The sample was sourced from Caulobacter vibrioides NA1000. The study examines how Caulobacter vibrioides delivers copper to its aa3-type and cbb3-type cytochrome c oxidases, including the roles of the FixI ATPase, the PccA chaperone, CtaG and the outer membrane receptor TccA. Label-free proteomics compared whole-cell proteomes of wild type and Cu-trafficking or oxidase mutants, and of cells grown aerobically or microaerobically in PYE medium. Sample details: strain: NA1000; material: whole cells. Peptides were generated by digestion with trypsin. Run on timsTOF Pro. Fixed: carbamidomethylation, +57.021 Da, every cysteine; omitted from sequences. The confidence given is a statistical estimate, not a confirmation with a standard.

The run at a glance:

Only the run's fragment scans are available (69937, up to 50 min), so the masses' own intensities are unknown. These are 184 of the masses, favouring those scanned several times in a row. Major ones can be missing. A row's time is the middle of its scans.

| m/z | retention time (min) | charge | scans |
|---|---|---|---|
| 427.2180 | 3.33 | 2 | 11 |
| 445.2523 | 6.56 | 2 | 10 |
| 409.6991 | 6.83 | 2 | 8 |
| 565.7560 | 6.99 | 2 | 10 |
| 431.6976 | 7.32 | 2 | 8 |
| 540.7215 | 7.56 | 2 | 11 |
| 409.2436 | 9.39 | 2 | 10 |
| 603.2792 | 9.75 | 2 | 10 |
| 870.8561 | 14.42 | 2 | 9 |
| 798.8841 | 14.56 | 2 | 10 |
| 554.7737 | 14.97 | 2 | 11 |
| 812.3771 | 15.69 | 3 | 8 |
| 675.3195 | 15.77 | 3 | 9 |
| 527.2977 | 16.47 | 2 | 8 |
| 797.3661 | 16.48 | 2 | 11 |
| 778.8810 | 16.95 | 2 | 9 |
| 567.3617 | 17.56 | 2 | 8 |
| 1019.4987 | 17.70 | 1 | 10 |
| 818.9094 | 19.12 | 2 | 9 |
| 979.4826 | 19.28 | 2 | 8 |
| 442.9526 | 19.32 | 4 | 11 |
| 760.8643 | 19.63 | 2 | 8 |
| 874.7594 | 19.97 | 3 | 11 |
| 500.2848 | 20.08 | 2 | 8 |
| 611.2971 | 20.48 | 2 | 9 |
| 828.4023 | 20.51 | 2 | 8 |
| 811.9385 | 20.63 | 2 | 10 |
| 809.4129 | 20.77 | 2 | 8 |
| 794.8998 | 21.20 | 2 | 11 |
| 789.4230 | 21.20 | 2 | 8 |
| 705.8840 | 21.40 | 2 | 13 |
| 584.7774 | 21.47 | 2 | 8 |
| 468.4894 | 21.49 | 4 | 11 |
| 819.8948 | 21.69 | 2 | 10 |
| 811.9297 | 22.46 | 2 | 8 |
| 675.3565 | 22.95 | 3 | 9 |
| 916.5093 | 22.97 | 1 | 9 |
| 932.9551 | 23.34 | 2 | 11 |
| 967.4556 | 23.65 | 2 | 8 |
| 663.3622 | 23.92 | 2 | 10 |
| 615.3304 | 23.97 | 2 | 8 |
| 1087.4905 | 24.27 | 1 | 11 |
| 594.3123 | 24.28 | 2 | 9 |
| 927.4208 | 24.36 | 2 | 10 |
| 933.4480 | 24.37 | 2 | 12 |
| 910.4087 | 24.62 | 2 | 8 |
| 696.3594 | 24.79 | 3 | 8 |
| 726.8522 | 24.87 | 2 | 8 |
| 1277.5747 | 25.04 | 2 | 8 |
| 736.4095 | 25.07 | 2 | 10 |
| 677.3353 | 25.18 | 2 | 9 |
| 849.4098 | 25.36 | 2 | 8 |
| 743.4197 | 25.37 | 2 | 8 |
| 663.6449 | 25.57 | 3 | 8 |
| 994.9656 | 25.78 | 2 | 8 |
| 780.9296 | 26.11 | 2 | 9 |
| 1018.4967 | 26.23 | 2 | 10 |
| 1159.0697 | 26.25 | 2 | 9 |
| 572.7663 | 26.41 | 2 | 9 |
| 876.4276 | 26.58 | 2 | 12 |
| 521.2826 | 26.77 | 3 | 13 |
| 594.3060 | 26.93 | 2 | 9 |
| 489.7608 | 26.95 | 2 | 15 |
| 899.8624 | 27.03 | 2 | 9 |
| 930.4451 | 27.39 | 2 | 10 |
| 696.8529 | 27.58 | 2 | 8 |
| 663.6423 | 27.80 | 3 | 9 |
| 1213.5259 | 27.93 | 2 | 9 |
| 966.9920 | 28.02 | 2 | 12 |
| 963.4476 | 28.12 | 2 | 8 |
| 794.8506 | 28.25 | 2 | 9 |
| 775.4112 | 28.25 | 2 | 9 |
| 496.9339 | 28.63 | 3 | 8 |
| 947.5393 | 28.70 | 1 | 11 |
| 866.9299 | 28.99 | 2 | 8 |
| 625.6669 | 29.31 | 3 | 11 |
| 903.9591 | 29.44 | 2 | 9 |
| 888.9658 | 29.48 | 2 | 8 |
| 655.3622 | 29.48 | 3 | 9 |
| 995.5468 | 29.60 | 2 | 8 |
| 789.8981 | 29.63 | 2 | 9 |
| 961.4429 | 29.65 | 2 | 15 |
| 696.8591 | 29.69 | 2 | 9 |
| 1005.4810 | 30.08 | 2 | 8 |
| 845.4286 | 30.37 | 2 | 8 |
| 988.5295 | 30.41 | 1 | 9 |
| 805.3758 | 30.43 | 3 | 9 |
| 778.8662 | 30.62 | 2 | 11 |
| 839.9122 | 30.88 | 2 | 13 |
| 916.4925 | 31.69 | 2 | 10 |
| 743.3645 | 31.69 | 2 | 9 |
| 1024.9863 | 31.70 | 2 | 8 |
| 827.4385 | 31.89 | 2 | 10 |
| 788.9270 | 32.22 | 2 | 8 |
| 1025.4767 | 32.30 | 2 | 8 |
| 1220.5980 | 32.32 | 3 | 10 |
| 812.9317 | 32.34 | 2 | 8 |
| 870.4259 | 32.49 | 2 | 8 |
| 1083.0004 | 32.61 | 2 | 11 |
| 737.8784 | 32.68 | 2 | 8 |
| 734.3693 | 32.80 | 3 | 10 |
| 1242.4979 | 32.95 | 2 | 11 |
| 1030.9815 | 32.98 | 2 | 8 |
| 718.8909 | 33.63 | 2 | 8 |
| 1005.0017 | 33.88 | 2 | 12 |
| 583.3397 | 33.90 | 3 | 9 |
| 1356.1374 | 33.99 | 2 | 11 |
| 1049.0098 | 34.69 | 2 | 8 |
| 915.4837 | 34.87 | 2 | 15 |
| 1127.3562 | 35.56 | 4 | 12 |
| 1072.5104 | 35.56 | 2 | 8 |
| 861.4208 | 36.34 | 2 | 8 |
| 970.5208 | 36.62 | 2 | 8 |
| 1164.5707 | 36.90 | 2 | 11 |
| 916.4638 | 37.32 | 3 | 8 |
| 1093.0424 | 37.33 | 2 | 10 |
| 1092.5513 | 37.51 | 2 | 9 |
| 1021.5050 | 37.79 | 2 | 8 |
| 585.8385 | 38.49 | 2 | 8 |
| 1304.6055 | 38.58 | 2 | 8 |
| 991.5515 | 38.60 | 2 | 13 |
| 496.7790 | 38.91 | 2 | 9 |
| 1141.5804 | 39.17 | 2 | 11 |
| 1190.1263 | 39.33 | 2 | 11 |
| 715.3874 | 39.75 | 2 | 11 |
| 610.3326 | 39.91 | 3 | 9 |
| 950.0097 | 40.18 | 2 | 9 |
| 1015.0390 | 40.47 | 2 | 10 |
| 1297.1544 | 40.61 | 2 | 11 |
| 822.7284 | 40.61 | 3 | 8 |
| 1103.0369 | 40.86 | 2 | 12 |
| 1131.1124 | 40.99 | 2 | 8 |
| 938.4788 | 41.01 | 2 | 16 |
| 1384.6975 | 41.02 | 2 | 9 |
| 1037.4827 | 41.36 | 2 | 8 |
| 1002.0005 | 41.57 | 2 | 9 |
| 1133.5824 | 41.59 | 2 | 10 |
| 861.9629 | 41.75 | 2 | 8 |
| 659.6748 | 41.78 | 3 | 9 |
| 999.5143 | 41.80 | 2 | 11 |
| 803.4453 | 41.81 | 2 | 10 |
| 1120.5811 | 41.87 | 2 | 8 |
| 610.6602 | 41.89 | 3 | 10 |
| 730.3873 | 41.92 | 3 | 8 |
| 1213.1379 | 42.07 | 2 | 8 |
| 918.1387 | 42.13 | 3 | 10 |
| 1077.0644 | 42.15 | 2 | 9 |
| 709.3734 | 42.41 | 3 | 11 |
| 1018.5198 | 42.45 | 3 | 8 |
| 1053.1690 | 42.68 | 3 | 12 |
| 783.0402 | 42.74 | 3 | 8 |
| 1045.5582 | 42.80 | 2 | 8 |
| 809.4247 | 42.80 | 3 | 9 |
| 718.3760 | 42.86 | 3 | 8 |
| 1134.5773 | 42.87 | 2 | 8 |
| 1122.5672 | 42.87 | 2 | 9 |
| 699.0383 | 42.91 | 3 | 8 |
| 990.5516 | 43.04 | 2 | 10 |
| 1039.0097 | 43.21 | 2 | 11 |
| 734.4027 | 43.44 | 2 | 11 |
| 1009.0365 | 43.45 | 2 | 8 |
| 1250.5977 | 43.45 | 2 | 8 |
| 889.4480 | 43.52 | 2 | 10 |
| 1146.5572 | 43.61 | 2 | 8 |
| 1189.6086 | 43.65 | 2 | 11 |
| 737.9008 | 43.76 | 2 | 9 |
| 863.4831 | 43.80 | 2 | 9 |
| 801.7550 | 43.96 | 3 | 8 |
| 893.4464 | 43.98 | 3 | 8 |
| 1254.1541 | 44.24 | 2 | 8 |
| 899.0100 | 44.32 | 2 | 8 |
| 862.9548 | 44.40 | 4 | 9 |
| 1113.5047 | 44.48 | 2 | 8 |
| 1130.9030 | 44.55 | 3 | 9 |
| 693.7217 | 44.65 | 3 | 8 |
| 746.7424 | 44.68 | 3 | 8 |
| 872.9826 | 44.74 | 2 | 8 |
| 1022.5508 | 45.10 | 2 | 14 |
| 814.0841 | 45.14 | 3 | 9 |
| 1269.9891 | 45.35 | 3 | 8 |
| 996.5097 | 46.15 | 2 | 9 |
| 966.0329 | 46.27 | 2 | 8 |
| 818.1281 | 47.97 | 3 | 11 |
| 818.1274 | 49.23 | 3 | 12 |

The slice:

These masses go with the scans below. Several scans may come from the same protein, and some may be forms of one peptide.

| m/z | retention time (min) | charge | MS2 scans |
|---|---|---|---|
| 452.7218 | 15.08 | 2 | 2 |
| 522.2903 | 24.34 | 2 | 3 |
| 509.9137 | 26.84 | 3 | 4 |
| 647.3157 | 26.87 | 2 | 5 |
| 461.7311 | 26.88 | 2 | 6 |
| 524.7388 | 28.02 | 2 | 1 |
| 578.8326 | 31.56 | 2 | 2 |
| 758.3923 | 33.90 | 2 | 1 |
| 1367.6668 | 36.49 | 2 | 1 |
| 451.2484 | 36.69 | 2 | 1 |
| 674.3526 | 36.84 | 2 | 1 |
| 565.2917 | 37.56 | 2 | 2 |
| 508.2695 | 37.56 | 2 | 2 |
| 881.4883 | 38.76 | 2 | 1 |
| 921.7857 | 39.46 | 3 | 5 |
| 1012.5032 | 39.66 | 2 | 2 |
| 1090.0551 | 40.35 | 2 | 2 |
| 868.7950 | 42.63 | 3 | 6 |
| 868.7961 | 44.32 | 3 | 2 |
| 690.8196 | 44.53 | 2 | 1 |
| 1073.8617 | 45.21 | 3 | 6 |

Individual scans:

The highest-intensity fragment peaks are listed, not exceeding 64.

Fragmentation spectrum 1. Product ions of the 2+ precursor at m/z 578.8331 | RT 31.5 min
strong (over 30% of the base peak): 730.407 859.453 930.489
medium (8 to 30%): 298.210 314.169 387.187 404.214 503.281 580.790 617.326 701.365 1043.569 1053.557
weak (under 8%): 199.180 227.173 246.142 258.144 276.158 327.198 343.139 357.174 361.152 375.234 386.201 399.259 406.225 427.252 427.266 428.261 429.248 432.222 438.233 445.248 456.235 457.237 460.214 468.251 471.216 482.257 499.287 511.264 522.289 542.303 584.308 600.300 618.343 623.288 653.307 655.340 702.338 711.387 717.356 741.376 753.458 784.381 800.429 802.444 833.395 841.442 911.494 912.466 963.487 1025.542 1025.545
Putative IDs: {"LLAEINVQEK": "99%"}
Explained peaks: 276.158 -> y2, 404.214 -> y3, 503.281 -> y4, 617.326 -> y5, 730.407 -> y6, 859.453 -> y7, 930.489 -> y8, 1043.569 -> y9, 522.289 -> y9^2, 227.173 -> b2, 298.210 -> b3, 427.252 -> b4, 753.458 -> b7, 258.144 -> y2-H2O, 386.201 -> y3-H2O, 387.187 -> y3-NH3, 600.300 -> y5-NH3, 841.442 -> y7-H2O, 912.466 -> y8-H2O, 457.237 -> y8-NH3^2, 1025.545 -> y9-H2O, 199.180 -> a2, 399.259 -> a4, 314.169 -> internal LAE, 357.174 -> internal EIN, 471.216 -> internal NVQE

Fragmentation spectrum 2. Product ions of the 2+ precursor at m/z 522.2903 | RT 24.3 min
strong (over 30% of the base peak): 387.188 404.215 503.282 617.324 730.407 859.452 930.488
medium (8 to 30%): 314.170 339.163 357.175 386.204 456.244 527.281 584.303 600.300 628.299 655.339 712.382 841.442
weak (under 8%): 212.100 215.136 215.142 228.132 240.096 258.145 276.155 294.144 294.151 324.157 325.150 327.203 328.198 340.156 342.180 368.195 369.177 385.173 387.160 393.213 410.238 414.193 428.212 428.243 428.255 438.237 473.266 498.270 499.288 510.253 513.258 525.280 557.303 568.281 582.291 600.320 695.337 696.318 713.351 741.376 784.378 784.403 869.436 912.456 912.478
Compared with scan 1, this peptide measures about 113.09 Da lighter. The peaks in common include that scan's y2, y3, y4, y5, y6, y7 and y8. Shifted by that mass: that scan's b4 to 314.170 (b3 here).
Putative IDs: {"LAEINVQEK": "99%"}
Explained peaks: 276.155 -> y2, 404.215 -> y3, 503.282 -> y4, 617.324 -> y5, 730.407 -> y6, 859.452 -> y7, 930.488 -> y8, 314.170 -> b3, 258.145 -> y2-H2O, 386.204 -> y3-H2O, 387.188 -> y3-NH3, 600.300 -> y5-NH3, 841.442 -> y7-H2O, 912.478 -> y8-H2O, 228.132 -> internal IN, 327.203 -> internal INV, 339.163 -> internal EIN-H2O, 357.175 -> internal EIN, 428.212 -> internal AEIN, 456.244 -> internal EINV

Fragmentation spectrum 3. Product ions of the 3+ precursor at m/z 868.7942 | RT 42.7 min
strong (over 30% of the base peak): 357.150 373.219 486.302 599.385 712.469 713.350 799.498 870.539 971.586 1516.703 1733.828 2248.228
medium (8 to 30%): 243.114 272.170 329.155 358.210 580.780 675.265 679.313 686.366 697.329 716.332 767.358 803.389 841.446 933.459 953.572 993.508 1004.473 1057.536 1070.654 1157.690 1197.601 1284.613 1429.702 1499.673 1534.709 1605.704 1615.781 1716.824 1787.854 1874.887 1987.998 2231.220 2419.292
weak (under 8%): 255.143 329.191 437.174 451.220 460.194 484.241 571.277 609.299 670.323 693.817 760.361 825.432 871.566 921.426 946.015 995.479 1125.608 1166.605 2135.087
Putative IDs: {"NAGNPFLKPEESYSVTASLIITPR": "99%"}
Explained peaks: 272.170 -> y2, 373.219 -> y3, 486.302 -> y4, 599.385 -> y5, 712.469 -> y6, 799.498 -> y7, 870.539 -> y8, 971.586 -> y9, 1070.654 -> y10, 1157.690 -> y11, 946.015 -> y17^2, 2248.228 -> y20, 2419.292 -> y22, 243.114 -> b3, 357.150 -> b4, 1197.601 -> b11, 1284.613 -> b12, 1534.709 -> b14, 255.143 -> y2-NH3, 953.572 -> y9-H2O, 2231.220 -> y20-NH3, 437.174 -> b5-NH3, 697.329 -> b7-NH3, 825.432 -> b8-NH3, 1516.703 -> b14-H2O, 1615.781 -> b15-H2O, 1716.824 -> b16-H2O, 1787.854 -> b17-H2O, 1874.887 -> b18-H2O, 1987.998 -> b19-H2O, 329.155 -> a4, 358.210 -> internal PFL, 451.220 -> internal YSVT, 484.241 -> internal KPEE

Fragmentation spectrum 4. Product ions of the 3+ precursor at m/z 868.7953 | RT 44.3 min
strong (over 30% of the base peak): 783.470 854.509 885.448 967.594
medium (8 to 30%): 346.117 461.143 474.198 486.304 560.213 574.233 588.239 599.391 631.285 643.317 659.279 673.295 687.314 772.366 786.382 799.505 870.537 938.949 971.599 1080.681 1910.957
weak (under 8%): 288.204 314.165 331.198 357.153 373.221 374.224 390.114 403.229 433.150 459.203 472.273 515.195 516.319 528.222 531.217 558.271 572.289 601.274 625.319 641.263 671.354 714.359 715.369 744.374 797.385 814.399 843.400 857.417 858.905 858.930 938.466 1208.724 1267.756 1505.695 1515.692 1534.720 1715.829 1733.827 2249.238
The same precursor as scan 3, but 2 min later. Shared peaks include scan 3's b4, b14, y3, y4, y5, y7, y8 and y9.
Putative IDs: {"NAGNPFLKPEESYSVTASLIITPR": "90%"}
Explained peaks: 373.221 -> y3, 486.304 -> y4, 599.391 -> y5, 799.505 -> y7, 870.537 -> y8, 971.599 -> y9, 357.153 -> b4, 601.274 -> b6, 714.359 -> b7, 1534.720 -> b14

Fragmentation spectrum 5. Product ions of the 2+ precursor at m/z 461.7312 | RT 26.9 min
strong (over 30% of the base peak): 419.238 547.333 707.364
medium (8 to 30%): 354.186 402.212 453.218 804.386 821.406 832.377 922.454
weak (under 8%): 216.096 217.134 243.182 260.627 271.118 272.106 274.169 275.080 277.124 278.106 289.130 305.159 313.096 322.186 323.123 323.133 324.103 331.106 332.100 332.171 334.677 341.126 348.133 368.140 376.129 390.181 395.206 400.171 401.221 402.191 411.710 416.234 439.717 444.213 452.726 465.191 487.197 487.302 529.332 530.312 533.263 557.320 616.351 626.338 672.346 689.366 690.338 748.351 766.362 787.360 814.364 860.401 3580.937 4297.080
Putative IDs: {"TNCKPFR": "99%"}
Explained peaks: 322.186 -> y2, 419.238 -> y3, 547.333 -> y4, 274.169 -> y4^2, 707.364 -> y5, 354.186 -> y5^2, 821.406 -> y6, 216.096 -> b2, 376.129 -> b3, 305.159 -> y2-NH3, 402.212 -> y3-NH3, 530.312 -> y4-NH3, 690.338 -> y5-NH3, 804.386 -> y6-NH3, 487.197 -> b4-NH3, 348.133 -> a3, 452.726 -> precursor-H2O^2, 453.218 -> precursor-NH3^2, 922.454 -> precursor, 275.080 -> internal NC, 289.130 -> internal CK

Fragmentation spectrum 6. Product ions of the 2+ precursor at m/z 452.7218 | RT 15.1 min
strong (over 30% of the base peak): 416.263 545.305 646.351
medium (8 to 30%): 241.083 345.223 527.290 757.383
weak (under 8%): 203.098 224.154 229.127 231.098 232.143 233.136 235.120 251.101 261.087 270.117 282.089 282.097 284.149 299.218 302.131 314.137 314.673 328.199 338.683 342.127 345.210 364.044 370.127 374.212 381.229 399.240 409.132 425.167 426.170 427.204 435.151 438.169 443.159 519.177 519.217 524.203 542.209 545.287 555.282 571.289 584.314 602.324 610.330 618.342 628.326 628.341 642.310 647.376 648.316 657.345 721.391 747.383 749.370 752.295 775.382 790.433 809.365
Putative IDs: {"EETEAIGR": "99%"}
Explained peaks: 232.143 -> y2, 345.223 -> y3, 416.263 -> y4, 545.305 -> y5, 646.351 -> y6, 775.382 -> y7, 328.199 -> y3-NH3, 399.240 -> y4-NH3, 527.290 -> y5-H2O, 628.341 -> y6-H2O, 314.673 -> y6-H2O^2, 757.383 -> y7-H2O, 241.083 -> b2-H2O, 342.127 -> b3-H2O, 542.209 -> b5-H2O, 231.098 -> a2

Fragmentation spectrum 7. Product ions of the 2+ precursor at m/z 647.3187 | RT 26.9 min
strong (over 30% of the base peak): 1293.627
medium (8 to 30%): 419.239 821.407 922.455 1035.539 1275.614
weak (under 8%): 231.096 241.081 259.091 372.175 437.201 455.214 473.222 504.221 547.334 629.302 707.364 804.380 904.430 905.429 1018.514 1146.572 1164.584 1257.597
Relative to scan 5, the neutral mass is about 371.18 Da heavier. Shared peaks include scan 5's y3, y4, y5 and y6.
Putative IDs: {"EEITNCKPFR": "99%"}
Explained peaks: 419.239 -> y3, 547.334 -> y4, 707.364 -> y5, 821.407 -> y6, 922.455 -> y7, 1035.539 -> y8, 1164.584 -> y9, 259.091 -> b2, 372.175 -> b3, 473.222 -> b4, 804.380 -> y6-NH3, 905.429 -> y7-NH3, 1018.514 -> y8-NH3, 1146.572 -> y9-H2O, 241.081 -> b2-H2O, 455.214 -> b4-H2O, 231.096 -> a2, 1293.627 -> precursor, 504.221 -> internal TNCK

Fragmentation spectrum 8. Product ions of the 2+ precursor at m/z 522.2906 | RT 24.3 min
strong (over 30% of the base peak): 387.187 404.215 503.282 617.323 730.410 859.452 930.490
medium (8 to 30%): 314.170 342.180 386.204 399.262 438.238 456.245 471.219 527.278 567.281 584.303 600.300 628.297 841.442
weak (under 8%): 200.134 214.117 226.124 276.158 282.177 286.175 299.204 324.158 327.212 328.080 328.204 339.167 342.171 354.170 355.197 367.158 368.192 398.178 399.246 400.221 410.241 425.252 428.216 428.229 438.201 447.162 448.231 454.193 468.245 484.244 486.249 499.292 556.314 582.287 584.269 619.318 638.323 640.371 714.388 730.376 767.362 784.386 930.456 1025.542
The same precursor as scan 2 and at about the same time. Recurring here: that scan's b3, y2, y3, y4, y5, y6, y7 and y8.
Putative IDs: {"LAEINVQEK": "99%"}
Explained peaks: 276.158 -> y2, 404.215 -> y3, 503.282 -> y4, 617.323 -> y5, 730.410 -> y6, 859.452 -> y7, 930.490 -> y8, 314.170 -> b3, 640.371 -> b6, 386.204 -> y3-H2O, 387.187 -> y3-NH3, 600.300 -> y5-NH3, 841.442 -> y7-H2O, 286.175 -> a3, 214.117 -> internal NV, 342.180 -> internal NVQ, 428.216 -> internal AEIN, 456.245 -> internal EINV, 471.219 -> internal NVQE

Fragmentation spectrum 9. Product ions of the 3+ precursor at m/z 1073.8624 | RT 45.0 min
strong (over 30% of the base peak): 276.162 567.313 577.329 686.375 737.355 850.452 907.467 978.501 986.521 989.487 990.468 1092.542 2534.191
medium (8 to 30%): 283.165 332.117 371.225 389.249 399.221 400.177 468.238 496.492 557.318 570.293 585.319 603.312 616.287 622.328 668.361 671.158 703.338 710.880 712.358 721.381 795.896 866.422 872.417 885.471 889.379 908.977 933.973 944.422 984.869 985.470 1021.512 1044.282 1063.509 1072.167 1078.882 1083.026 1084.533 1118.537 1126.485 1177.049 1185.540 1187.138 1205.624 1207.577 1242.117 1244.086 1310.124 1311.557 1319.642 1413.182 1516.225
Putative IDs: {"DVIASVTAQTAANQCVNGDVLNAGICSTITR": "99%"}
Explained peaks: 276.162 -> y2, 389.249 -> y3, 577.329 -> y5, 737.355 -> y6, 850.452 -> y7, 907.467 -> y8, 978.501 -> y9, 1092.542 -> y10, 1205.624 -> y11, 603.312 -> y11^2, 795.896 -> y15^2, 989.487 -> y18^2, 2534.191 -> y24, 399.221 -> b4, 585.319 -> b6, 686.375 -> b7, 885.471 -> b9, 986.521 -> b10, 468.238 -> b5-H2O, 567.313 -> b6-H2O, 668.361 -> b7-H2O, 371.225 -> a4

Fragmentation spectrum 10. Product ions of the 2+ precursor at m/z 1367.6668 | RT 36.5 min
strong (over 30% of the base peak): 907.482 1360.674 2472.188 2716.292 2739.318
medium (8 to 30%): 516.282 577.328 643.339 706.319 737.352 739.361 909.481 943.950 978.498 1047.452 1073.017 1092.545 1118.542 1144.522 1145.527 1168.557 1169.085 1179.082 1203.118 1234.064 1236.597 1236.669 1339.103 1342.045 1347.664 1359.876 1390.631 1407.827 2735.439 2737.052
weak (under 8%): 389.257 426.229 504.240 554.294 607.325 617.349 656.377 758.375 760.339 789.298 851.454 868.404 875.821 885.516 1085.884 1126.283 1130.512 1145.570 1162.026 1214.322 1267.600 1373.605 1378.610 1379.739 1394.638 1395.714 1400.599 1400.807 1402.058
Against scan 9, the neutral mass is about 485.25 Da lighter. Recurring here: scan 9's y3, y5, y6, y9 and y10.
Putative IDs: {"VTAQTAANQCVNGDVLNAGICSTITR": "90%"}
Explained peaks: 389.257 -> y3, 577.328 -> y5, 737.352 -> y6, 978.498 -> y9, 1092.545 -> y10, 1267.600 -> y24^2, 643.339 -> b7, 1144.522 -> b11, 1073.017 -> y20-H2O^2, 554.294 -> b6-H2O, 739.361 -> b8-H2O, 868.404 -> b9-NH3, 1145.527 -> b11 iso1

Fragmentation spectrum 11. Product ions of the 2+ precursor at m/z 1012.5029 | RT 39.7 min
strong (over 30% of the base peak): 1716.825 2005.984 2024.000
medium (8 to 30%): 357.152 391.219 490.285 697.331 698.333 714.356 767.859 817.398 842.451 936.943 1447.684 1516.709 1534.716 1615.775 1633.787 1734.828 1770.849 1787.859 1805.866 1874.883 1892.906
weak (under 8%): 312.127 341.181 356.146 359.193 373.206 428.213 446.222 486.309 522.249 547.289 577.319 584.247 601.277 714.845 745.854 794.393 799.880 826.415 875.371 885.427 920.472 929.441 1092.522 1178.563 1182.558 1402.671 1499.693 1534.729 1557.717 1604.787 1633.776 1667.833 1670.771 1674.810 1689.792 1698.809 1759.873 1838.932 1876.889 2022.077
Relative to scan 3, the neutral mass is about 580.37 Da lighter. Recurring here: that scan's b4 and b14. Moved by the same mass: scan 3's y9 to 391.219 (y4 here), y10 to 490.285 (y5 here), y11 to 577.319 (y6 here), y20 to 1667.833 (y15 here), y22 to 1838.932 (y17 here).
Putative IDs: {"NAGNPFLKPEESYSVTASL": "99%"}
Explained peaks: 391.219 -> y4, 490.285 -> y5, 577.319 -> y6, 1182.558 -> y11, 1667.833 -> y15, 1838.932 -> y17, 357.152 -> b4, 601.277 -> b6, 714.356 -> b7, 842.451 -> b8, 1447.684 -> b13, 1534.716 -> b14, 767.859 -> b14^2, 1633.787 -> b15, 817.398 -> b15^2, 1734.828 -> b16, 1805.866 -> b17, 1892.906 -> b18, 373.206 -> y4-H2O, 584.247 -> b6-NH3, 697.331 -> b7-NH3, 1516.709 -> b14-H2O, 1615.775 -> b15-H2O, 1716.825 -> b16-H2O, 1787.859 -> b17-H2O, 1874.883 -> b18-H2O, 2024.000 -> precursor, 356.146 -> internal PEE, 359.193 -> internal SVTA, 486.309 -> internal PFLK

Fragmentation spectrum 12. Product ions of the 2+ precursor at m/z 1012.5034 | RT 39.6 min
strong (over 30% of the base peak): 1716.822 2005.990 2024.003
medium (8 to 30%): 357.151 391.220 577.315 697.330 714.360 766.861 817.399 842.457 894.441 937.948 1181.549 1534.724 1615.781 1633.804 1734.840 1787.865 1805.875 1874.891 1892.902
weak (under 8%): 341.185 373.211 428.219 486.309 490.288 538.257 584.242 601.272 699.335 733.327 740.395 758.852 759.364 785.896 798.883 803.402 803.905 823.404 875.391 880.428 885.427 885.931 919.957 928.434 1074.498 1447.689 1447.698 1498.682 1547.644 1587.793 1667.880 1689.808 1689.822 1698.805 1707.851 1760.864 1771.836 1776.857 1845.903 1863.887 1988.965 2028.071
The same precursor as scan 11 and at about the same time. Recurring here: that scan's b15, b15^2, b16, b17, b18, y4, y5 and y6.
Putative IDs: {"NAGNPFLKPEESYSVTASL": "99%"}
Explained peaks: 391.220 -> y4, 490.288 -> y5, 577.315 -> y6, 740.395 -> y7, 785.896 -> y14^2, 1667.880 -> y15, 919.957 -> y17^2, 357.151 -> b4, 601.272 -> b6, 714.360 -> b7, 842.457 -> b8, 1447.689 -> b13, 1534.724 -> b14, 1633.804 -> b15, 817.399 -> b15^2, 1734.840 -> b16, 1805.875 -> b17, 1892.902 -> b18, 373.211 -> y4-H2O, 584.242 -> b6-NH3, 697.330 -> b7-NH3, 758.852 -> b14-H2O^2, 759.364 -> b14-NH3^2, 1615.781 -> b15-H2O, 1716.822 -> b16-H2O, 1787.865 -> b17-H2O, 894.441 -> b17-H2O^2, 1874.891 -> b18-H2O, 937.948 -> b18-H2O^2, 2024.003 -> precursor, 486.309 -> internal PFLK

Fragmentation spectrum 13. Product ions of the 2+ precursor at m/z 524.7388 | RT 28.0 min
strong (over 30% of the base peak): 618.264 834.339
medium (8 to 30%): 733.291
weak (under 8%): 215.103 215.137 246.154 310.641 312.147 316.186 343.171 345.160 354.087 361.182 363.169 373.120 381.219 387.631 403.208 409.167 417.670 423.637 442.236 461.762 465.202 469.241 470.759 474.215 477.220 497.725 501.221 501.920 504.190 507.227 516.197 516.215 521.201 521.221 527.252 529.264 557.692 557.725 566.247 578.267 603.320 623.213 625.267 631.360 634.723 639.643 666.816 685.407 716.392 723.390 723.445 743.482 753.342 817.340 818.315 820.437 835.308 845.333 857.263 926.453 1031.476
Putative IDs: {"TITDPCDAR": "99%"}
Explained peaks: 246.154 -> y2, 361.182 -> y3, 618.264 -> y5, 733.291 -> y6, 834.339 -> y7, 417.670 -> y7^2, 474.215 -> y8^2, 215.137 -> b2, 316.186 -> b3, 343.171 -> y3-H2O, 504.190 -> y4-NH3

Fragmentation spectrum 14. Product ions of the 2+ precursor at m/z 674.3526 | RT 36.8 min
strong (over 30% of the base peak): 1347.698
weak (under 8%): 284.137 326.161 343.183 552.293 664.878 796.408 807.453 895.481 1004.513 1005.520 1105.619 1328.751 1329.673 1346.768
Putative IDs: {"WRPIQDVMFR": "90%"}
Explained peaks: 552.293 -> y4, 1005.520 -> y8, 343.183 -> b2, 796.408 -> b6, 895.481 -> b7, 326.161 -> b2-NH3, 1347.698 -> precursor

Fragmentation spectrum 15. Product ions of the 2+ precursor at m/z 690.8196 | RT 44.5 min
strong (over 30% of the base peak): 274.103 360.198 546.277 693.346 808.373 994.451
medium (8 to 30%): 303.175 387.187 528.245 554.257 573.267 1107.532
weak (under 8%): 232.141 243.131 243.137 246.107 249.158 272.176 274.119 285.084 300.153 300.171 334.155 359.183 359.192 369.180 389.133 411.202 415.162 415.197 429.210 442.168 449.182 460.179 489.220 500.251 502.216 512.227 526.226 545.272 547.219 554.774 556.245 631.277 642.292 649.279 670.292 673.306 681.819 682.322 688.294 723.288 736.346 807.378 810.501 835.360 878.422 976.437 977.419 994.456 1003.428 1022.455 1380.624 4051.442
Putative IDs: {"SGELWDFWGAGR": "99%"}
Explained peaks: 232.141 -> y2, 303.175 -> y3, 360.198 -> y4, 546.277 -> y5, 693.346 -> y6, 808.373 -> y7, 994.451 -> y8, 1107.532 -> y9, 274.103 -> b3, 387.187 -> b4, 573.267 -> b5, 688.294 -> b6, 835.360 -> b7, 976.437 -> y8-H2O, 977.419 -> y8-NH3, 489.220 -> y8-NH3^2, 545.272 -> y9-H2O^2, 369.180 -> b4-H2O, 1003.428 -> b8-H2O, 246.107 -> a3, 359.192 -> a4, 681.819 -> precursor-H2O^2, 1380.624 -> precursor, 272.176 -> internal LW-CO, 300.153 -> internal GEL, 300.171 -> internal LW, 334.155 -> internal FW, 411.202 -> internal ELW-H2O, 415.197 -> internal LWD, 429.210 -> internal ELW, 449.182 -> internal WDF, 682.322 -> precursor-H2O^2 iso1

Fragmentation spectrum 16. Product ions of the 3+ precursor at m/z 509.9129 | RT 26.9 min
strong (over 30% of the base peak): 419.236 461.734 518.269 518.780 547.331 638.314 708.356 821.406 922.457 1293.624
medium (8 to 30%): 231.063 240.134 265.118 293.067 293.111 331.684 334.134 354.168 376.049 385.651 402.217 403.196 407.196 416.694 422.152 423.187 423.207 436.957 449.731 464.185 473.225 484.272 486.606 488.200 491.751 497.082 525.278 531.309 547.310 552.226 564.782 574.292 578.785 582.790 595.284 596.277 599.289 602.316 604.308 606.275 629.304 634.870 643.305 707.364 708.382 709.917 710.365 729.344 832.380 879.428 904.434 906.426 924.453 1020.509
Compared with scan 7, the neutral mass is about 234.09 Da heavier. The peaks in common include that scan's y3, y4, y5, y6 and y7. Shifted by that mass: that scan's b3 to 606.275 (b5 here).
Putative IDs: {"AYEEITNCKPFR": "99%"}
Explained peaks: 419.236 -> y3, 547.331 -> y4, 707.364 -> y5, 821.406 -> y6, 922.457 -> y7, 461.734 -> y7^2, 518.269 -> y8^2, 582.790 -> y9^2, 1293.624 -> y10, 606.275 -> b5, 402.217 -> y3-NH3, 904.434 -> y7-H2O, 574.292 -> y9-NH3^2, 638.314 -> y10-H2O^2, 265.118 -> internal YE-CO, 293.111 -> internal YE, 422.152 -> internal YEE, 473.225 -> internal EEIT

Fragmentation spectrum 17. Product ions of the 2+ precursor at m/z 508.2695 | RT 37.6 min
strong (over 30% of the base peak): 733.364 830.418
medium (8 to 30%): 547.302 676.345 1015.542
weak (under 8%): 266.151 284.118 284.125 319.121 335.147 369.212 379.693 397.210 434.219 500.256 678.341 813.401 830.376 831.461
Putative IDs: {"GKPGEIVCR": "99%"}
Explained peaks: 335.147 -> y2, 434.219 -> y3, 547.302 -> y4, 676.345 -> y5, 733.364 -> y6, 830.418 -> y7, 266.151 -> b3-NH3, 284.125 -> internal PGE, 397.210 -> internal PGEI

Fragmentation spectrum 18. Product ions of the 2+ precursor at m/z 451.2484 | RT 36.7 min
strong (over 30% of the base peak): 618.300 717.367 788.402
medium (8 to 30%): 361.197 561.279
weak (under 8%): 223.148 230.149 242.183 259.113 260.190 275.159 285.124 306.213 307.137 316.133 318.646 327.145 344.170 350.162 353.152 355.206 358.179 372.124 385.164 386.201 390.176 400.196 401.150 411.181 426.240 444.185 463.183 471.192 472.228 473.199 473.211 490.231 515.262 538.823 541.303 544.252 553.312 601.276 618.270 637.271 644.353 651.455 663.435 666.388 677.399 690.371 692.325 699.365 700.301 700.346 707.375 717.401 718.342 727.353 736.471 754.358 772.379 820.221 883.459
Putative IDs: {"LAVGAEWR": "99%"}
Explained peaks: 361.197 -> y2, 490.231 -> y3, 561.279 -> y4, 618.300 -> y5, 717.367 -> y6, 788.402 -> y7, 541.303 -> b6, 344.170 -> y2-NH3, 472.228 -> y3-H2O, 473.211 -> y3-NH3, 544.252 -> y4-NH3, 601.276 -> y5-NH3, 699.365 -> y6-H2O, 700.346 -> y6-NH3, 444.185 -> internal GAEW

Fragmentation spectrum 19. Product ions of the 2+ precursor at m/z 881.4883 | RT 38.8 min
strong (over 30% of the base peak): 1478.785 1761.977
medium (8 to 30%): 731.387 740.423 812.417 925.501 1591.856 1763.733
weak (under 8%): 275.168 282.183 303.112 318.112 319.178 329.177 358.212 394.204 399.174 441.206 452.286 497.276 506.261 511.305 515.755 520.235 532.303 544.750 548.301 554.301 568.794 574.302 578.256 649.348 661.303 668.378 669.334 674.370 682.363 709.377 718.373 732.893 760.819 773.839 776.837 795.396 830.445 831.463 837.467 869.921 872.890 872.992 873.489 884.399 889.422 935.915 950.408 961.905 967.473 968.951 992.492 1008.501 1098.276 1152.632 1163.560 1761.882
Putative IDs: {"LGIPAGTNIIYTSSVAGK": "99%"}
Explained peaks: 275.168 -> y3, 548.301 -> y6, 649.348 -> y7, 812.417 -> y8, 925.501 -> y9, 1152.632 -> y11, 1478.785 -> y15, 1591.856 -> y16, 452.286 -> b5, 837.467 -> b9, 795.396 -> y8-NH3, 682.363 -> y14-H2O^2, 731.387 -> y15-NH3^2, 872.992 -> precursor-NH3^2, 1761.977 -> precursor, 282.183 -> internal IPA, 441.206 -> internal PAGTN, 873.489 -> precursor-NH3^2 iso1

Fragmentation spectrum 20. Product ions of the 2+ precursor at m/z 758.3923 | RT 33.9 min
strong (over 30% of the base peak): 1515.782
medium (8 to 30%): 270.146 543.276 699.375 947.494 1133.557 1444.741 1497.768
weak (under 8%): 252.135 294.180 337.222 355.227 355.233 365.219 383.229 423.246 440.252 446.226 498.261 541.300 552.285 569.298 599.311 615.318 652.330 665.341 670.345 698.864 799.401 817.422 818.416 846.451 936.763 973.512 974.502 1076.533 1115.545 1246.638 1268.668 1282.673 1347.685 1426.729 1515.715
Putative IDs: {"APTLGETFRPPTQT": "99%"}
Explained peaks: 446.226 -> y4, 543.276 -> y5, 699.375 -> y6, 846.451 -> y7, 947.494 -> y8, 1076.533 -> y9, 1133.557 -> y10, 1246.638 -> y11, 1347.685 -> y12, 1444.741 -> y13, 270.146 -> b3, 383.229 -> b4, 440.252 -> b5, 569.298 -> b6, 670.345 -> b7, 817.422 -> b8, 973.512 -> b9, 1268.668 -> b12, 698.864 -> b13^2, 1115.545 -> y10-H2O, 615.318 -> y11-NH3^2, 665.341 -> y12-H2O^2, 1426.729 -> y13-H2O, 252.135 -> b3-H2O, 365.219 -> b4-H2O, 652.330 -> b7-H2O, 799.401 -> b8-H2O, 355.233 -> a4, 541.300 -> a6, 1515.782 -> precursor

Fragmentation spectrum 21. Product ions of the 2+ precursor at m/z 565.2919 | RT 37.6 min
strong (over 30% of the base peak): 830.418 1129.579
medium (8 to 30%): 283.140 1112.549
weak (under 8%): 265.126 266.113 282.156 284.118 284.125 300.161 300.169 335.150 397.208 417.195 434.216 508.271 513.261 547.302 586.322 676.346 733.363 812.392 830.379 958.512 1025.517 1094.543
Relative to scan 17, this peptide measures about 114.04 Da heavier. Recurring here: that scan's y2, y3, y4, y5, y6 and y7.
Putative IDs: {"NGKPGEIVCR": "99%"}
Explained peaks: 335.150 -> y2, 434.216 -> y3, 547.302 -> y4, 676.346 -> y5, 733.363 -> y6, 830.418 -> y7, 958.512 -> y8, 508.271 -> y9^2, 300.169 -> b3, 417.195 -> y3-NH3, 282.156 -> b3-H2O, 283.140 -> b3-NH3, 1129.579 -> precursor, 266.113 -> internal PGE-H2O, 284.125 -> internal PGE, 397.208 -> internal PGEI

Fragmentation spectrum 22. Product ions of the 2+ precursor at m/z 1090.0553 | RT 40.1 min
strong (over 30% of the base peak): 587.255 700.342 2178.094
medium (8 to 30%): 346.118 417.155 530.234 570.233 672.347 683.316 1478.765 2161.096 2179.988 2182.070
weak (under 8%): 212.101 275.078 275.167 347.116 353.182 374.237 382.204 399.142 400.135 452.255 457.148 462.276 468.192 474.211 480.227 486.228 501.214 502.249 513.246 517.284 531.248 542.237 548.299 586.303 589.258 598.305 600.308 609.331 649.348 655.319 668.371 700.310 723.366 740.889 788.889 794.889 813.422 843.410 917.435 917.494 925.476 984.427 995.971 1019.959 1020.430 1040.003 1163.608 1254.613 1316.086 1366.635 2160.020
Relative to scan 19, this peptide measures about 417.13 Da heavier. Shared peaks include that scan's y3, y6 and y7. Moved by the same mass: scan 19's b9 to 1254.613 (b13 here).
Putative IDs: {"NCAALGIPAGTN(+0.98)IIYTSSVAGK": "65%", "NCAALGIPAGTNIIYTSSVAGK via the M+1 peak": "15%"}
The 1 Da shift has two readings: isotope or deamidation.
Explained peaks for the first candidate: 275.167 -> y3, 374.237 -> y4, 548.299 -> y6, 649.348 -> y7, 917.494 -> y19^2, 275.078 -> b2, 346.118 -> b3, 417.155 -> b4, 530.234 -> b5, 587.255 -> b6, 700.342 -> b7, 1254.613 -> b13, 399.142 -> b4-H2O, 570.233 -> b6-NH3, 683.316 -> b7-NH3, 672.347 -> a7

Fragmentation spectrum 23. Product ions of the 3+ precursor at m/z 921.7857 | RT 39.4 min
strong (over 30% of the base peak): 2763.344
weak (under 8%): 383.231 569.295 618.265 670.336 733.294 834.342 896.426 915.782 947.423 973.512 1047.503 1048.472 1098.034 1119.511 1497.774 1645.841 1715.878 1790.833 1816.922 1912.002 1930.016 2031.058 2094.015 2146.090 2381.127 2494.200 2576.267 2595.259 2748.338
Relative to scan 20, this peptide measures about 1247.57 Da heavier. Shared peaks include scan 20's b4, b6, b7 and b9. Moved by the same mass: scan 20's y5 to 1790.833 (y16 here), y7 to 2094.015 (y18 here), y10 to 2381.127 (y21 here), y11 to 2494.200 (y22 here), y12 to 2595.259 (y23 here).
Putative IDs: {"APTLGETFRPPTQTFATITDPCDAR": "99%"}
Explained peaks: 618.265 -> y5, 733.294 -> y6, 834.342 -> y7, 947.423 -> y8, 1048.472 -> y9, 1119.511 -> y10, 1790.833 -> y16, 2094.015 -> y18, 1047.503 -> y18^2, 1098.034 -> y19^2, 2381.127 -> y21, 2494.200 -> y22, 2595.259 -> y23, 383.231 -> b4, 569.295 -> b6, 670.336 -> b7, 973.512 -> b9, 1497.774 -> b14, 1715.878 -> b16, 1816.922 -> b17, 1930.016 -> b18, 2031.058 -> b19, 2146.090 -> b20, 1912.002 -> b18-H2O, 915.782 -> precursor-H2O^3, 2763.344 -> precursor

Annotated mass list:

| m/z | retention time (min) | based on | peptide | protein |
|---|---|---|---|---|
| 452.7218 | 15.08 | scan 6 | EETEAIGR | chvT |
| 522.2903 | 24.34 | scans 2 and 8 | LAEINVQEK | chvT |
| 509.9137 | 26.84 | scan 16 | AYEEITNCKPFR | chvT |
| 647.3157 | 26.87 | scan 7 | EEITNCKPFR | chvT |
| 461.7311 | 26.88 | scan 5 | TNCKPFR | chvT |
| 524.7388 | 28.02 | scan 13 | TITDPCDAR | chvT |
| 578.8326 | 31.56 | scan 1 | LLAEINVQEK | chvT |
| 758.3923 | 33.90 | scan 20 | APTLGETFRPPTQT | chvT |
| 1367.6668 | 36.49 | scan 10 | VTAQTAANQCVNGDVLNAGICSTITR | chvT |
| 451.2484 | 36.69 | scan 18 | LAVGAEWR | chvT |
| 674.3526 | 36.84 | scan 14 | WRPIQDVMFR | chvT |
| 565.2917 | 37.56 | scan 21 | NGKPGEIVCR | chvT |
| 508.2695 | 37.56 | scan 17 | GKPGEIVCR | chvT |
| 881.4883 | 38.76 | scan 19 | LGIPAGTNIIYTSSVAGK | chvT |
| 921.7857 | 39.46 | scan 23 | APTLGETFRPPTQTFATITDPCDAR | chvT |
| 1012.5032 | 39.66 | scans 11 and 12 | NAGNPFLKPEESYSVTASL | chvT |
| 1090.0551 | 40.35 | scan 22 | NCAALGIPAGTN(+0.98)IIYTSSVAGK (uncertain) | chvT |
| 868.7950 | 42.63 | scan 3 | NAGNPFLKPEESYSVTASLIITPR | chvT |
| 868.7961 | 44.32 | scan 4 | NAGNPFLKPEESYSVTASLIITPR | chvT |
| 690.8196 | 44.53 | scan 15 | SGELWDFWGAGR | chvT |
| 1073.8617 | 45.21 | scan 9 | DVIASVTAQTAANQCVNGDVLNAGICSTITR | chvT |

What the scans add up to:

- Scans 1, 2, 3, 4, 5, 6, 7, 8, 9, 10, 11, 12, 13, 14, 15, 16, 17, 18, 19, 20, 21, 22 and 23: 20 peptides of TonB-dependent outer membrane receptor ChvT (chvT, A0A0H3CCA6). These scans cover residues 551-560, 592-603, 618-627, 638-649, 652-659, 661-668, 739-748, 757-781, 798-843 and 861-891 of its 1093 residues.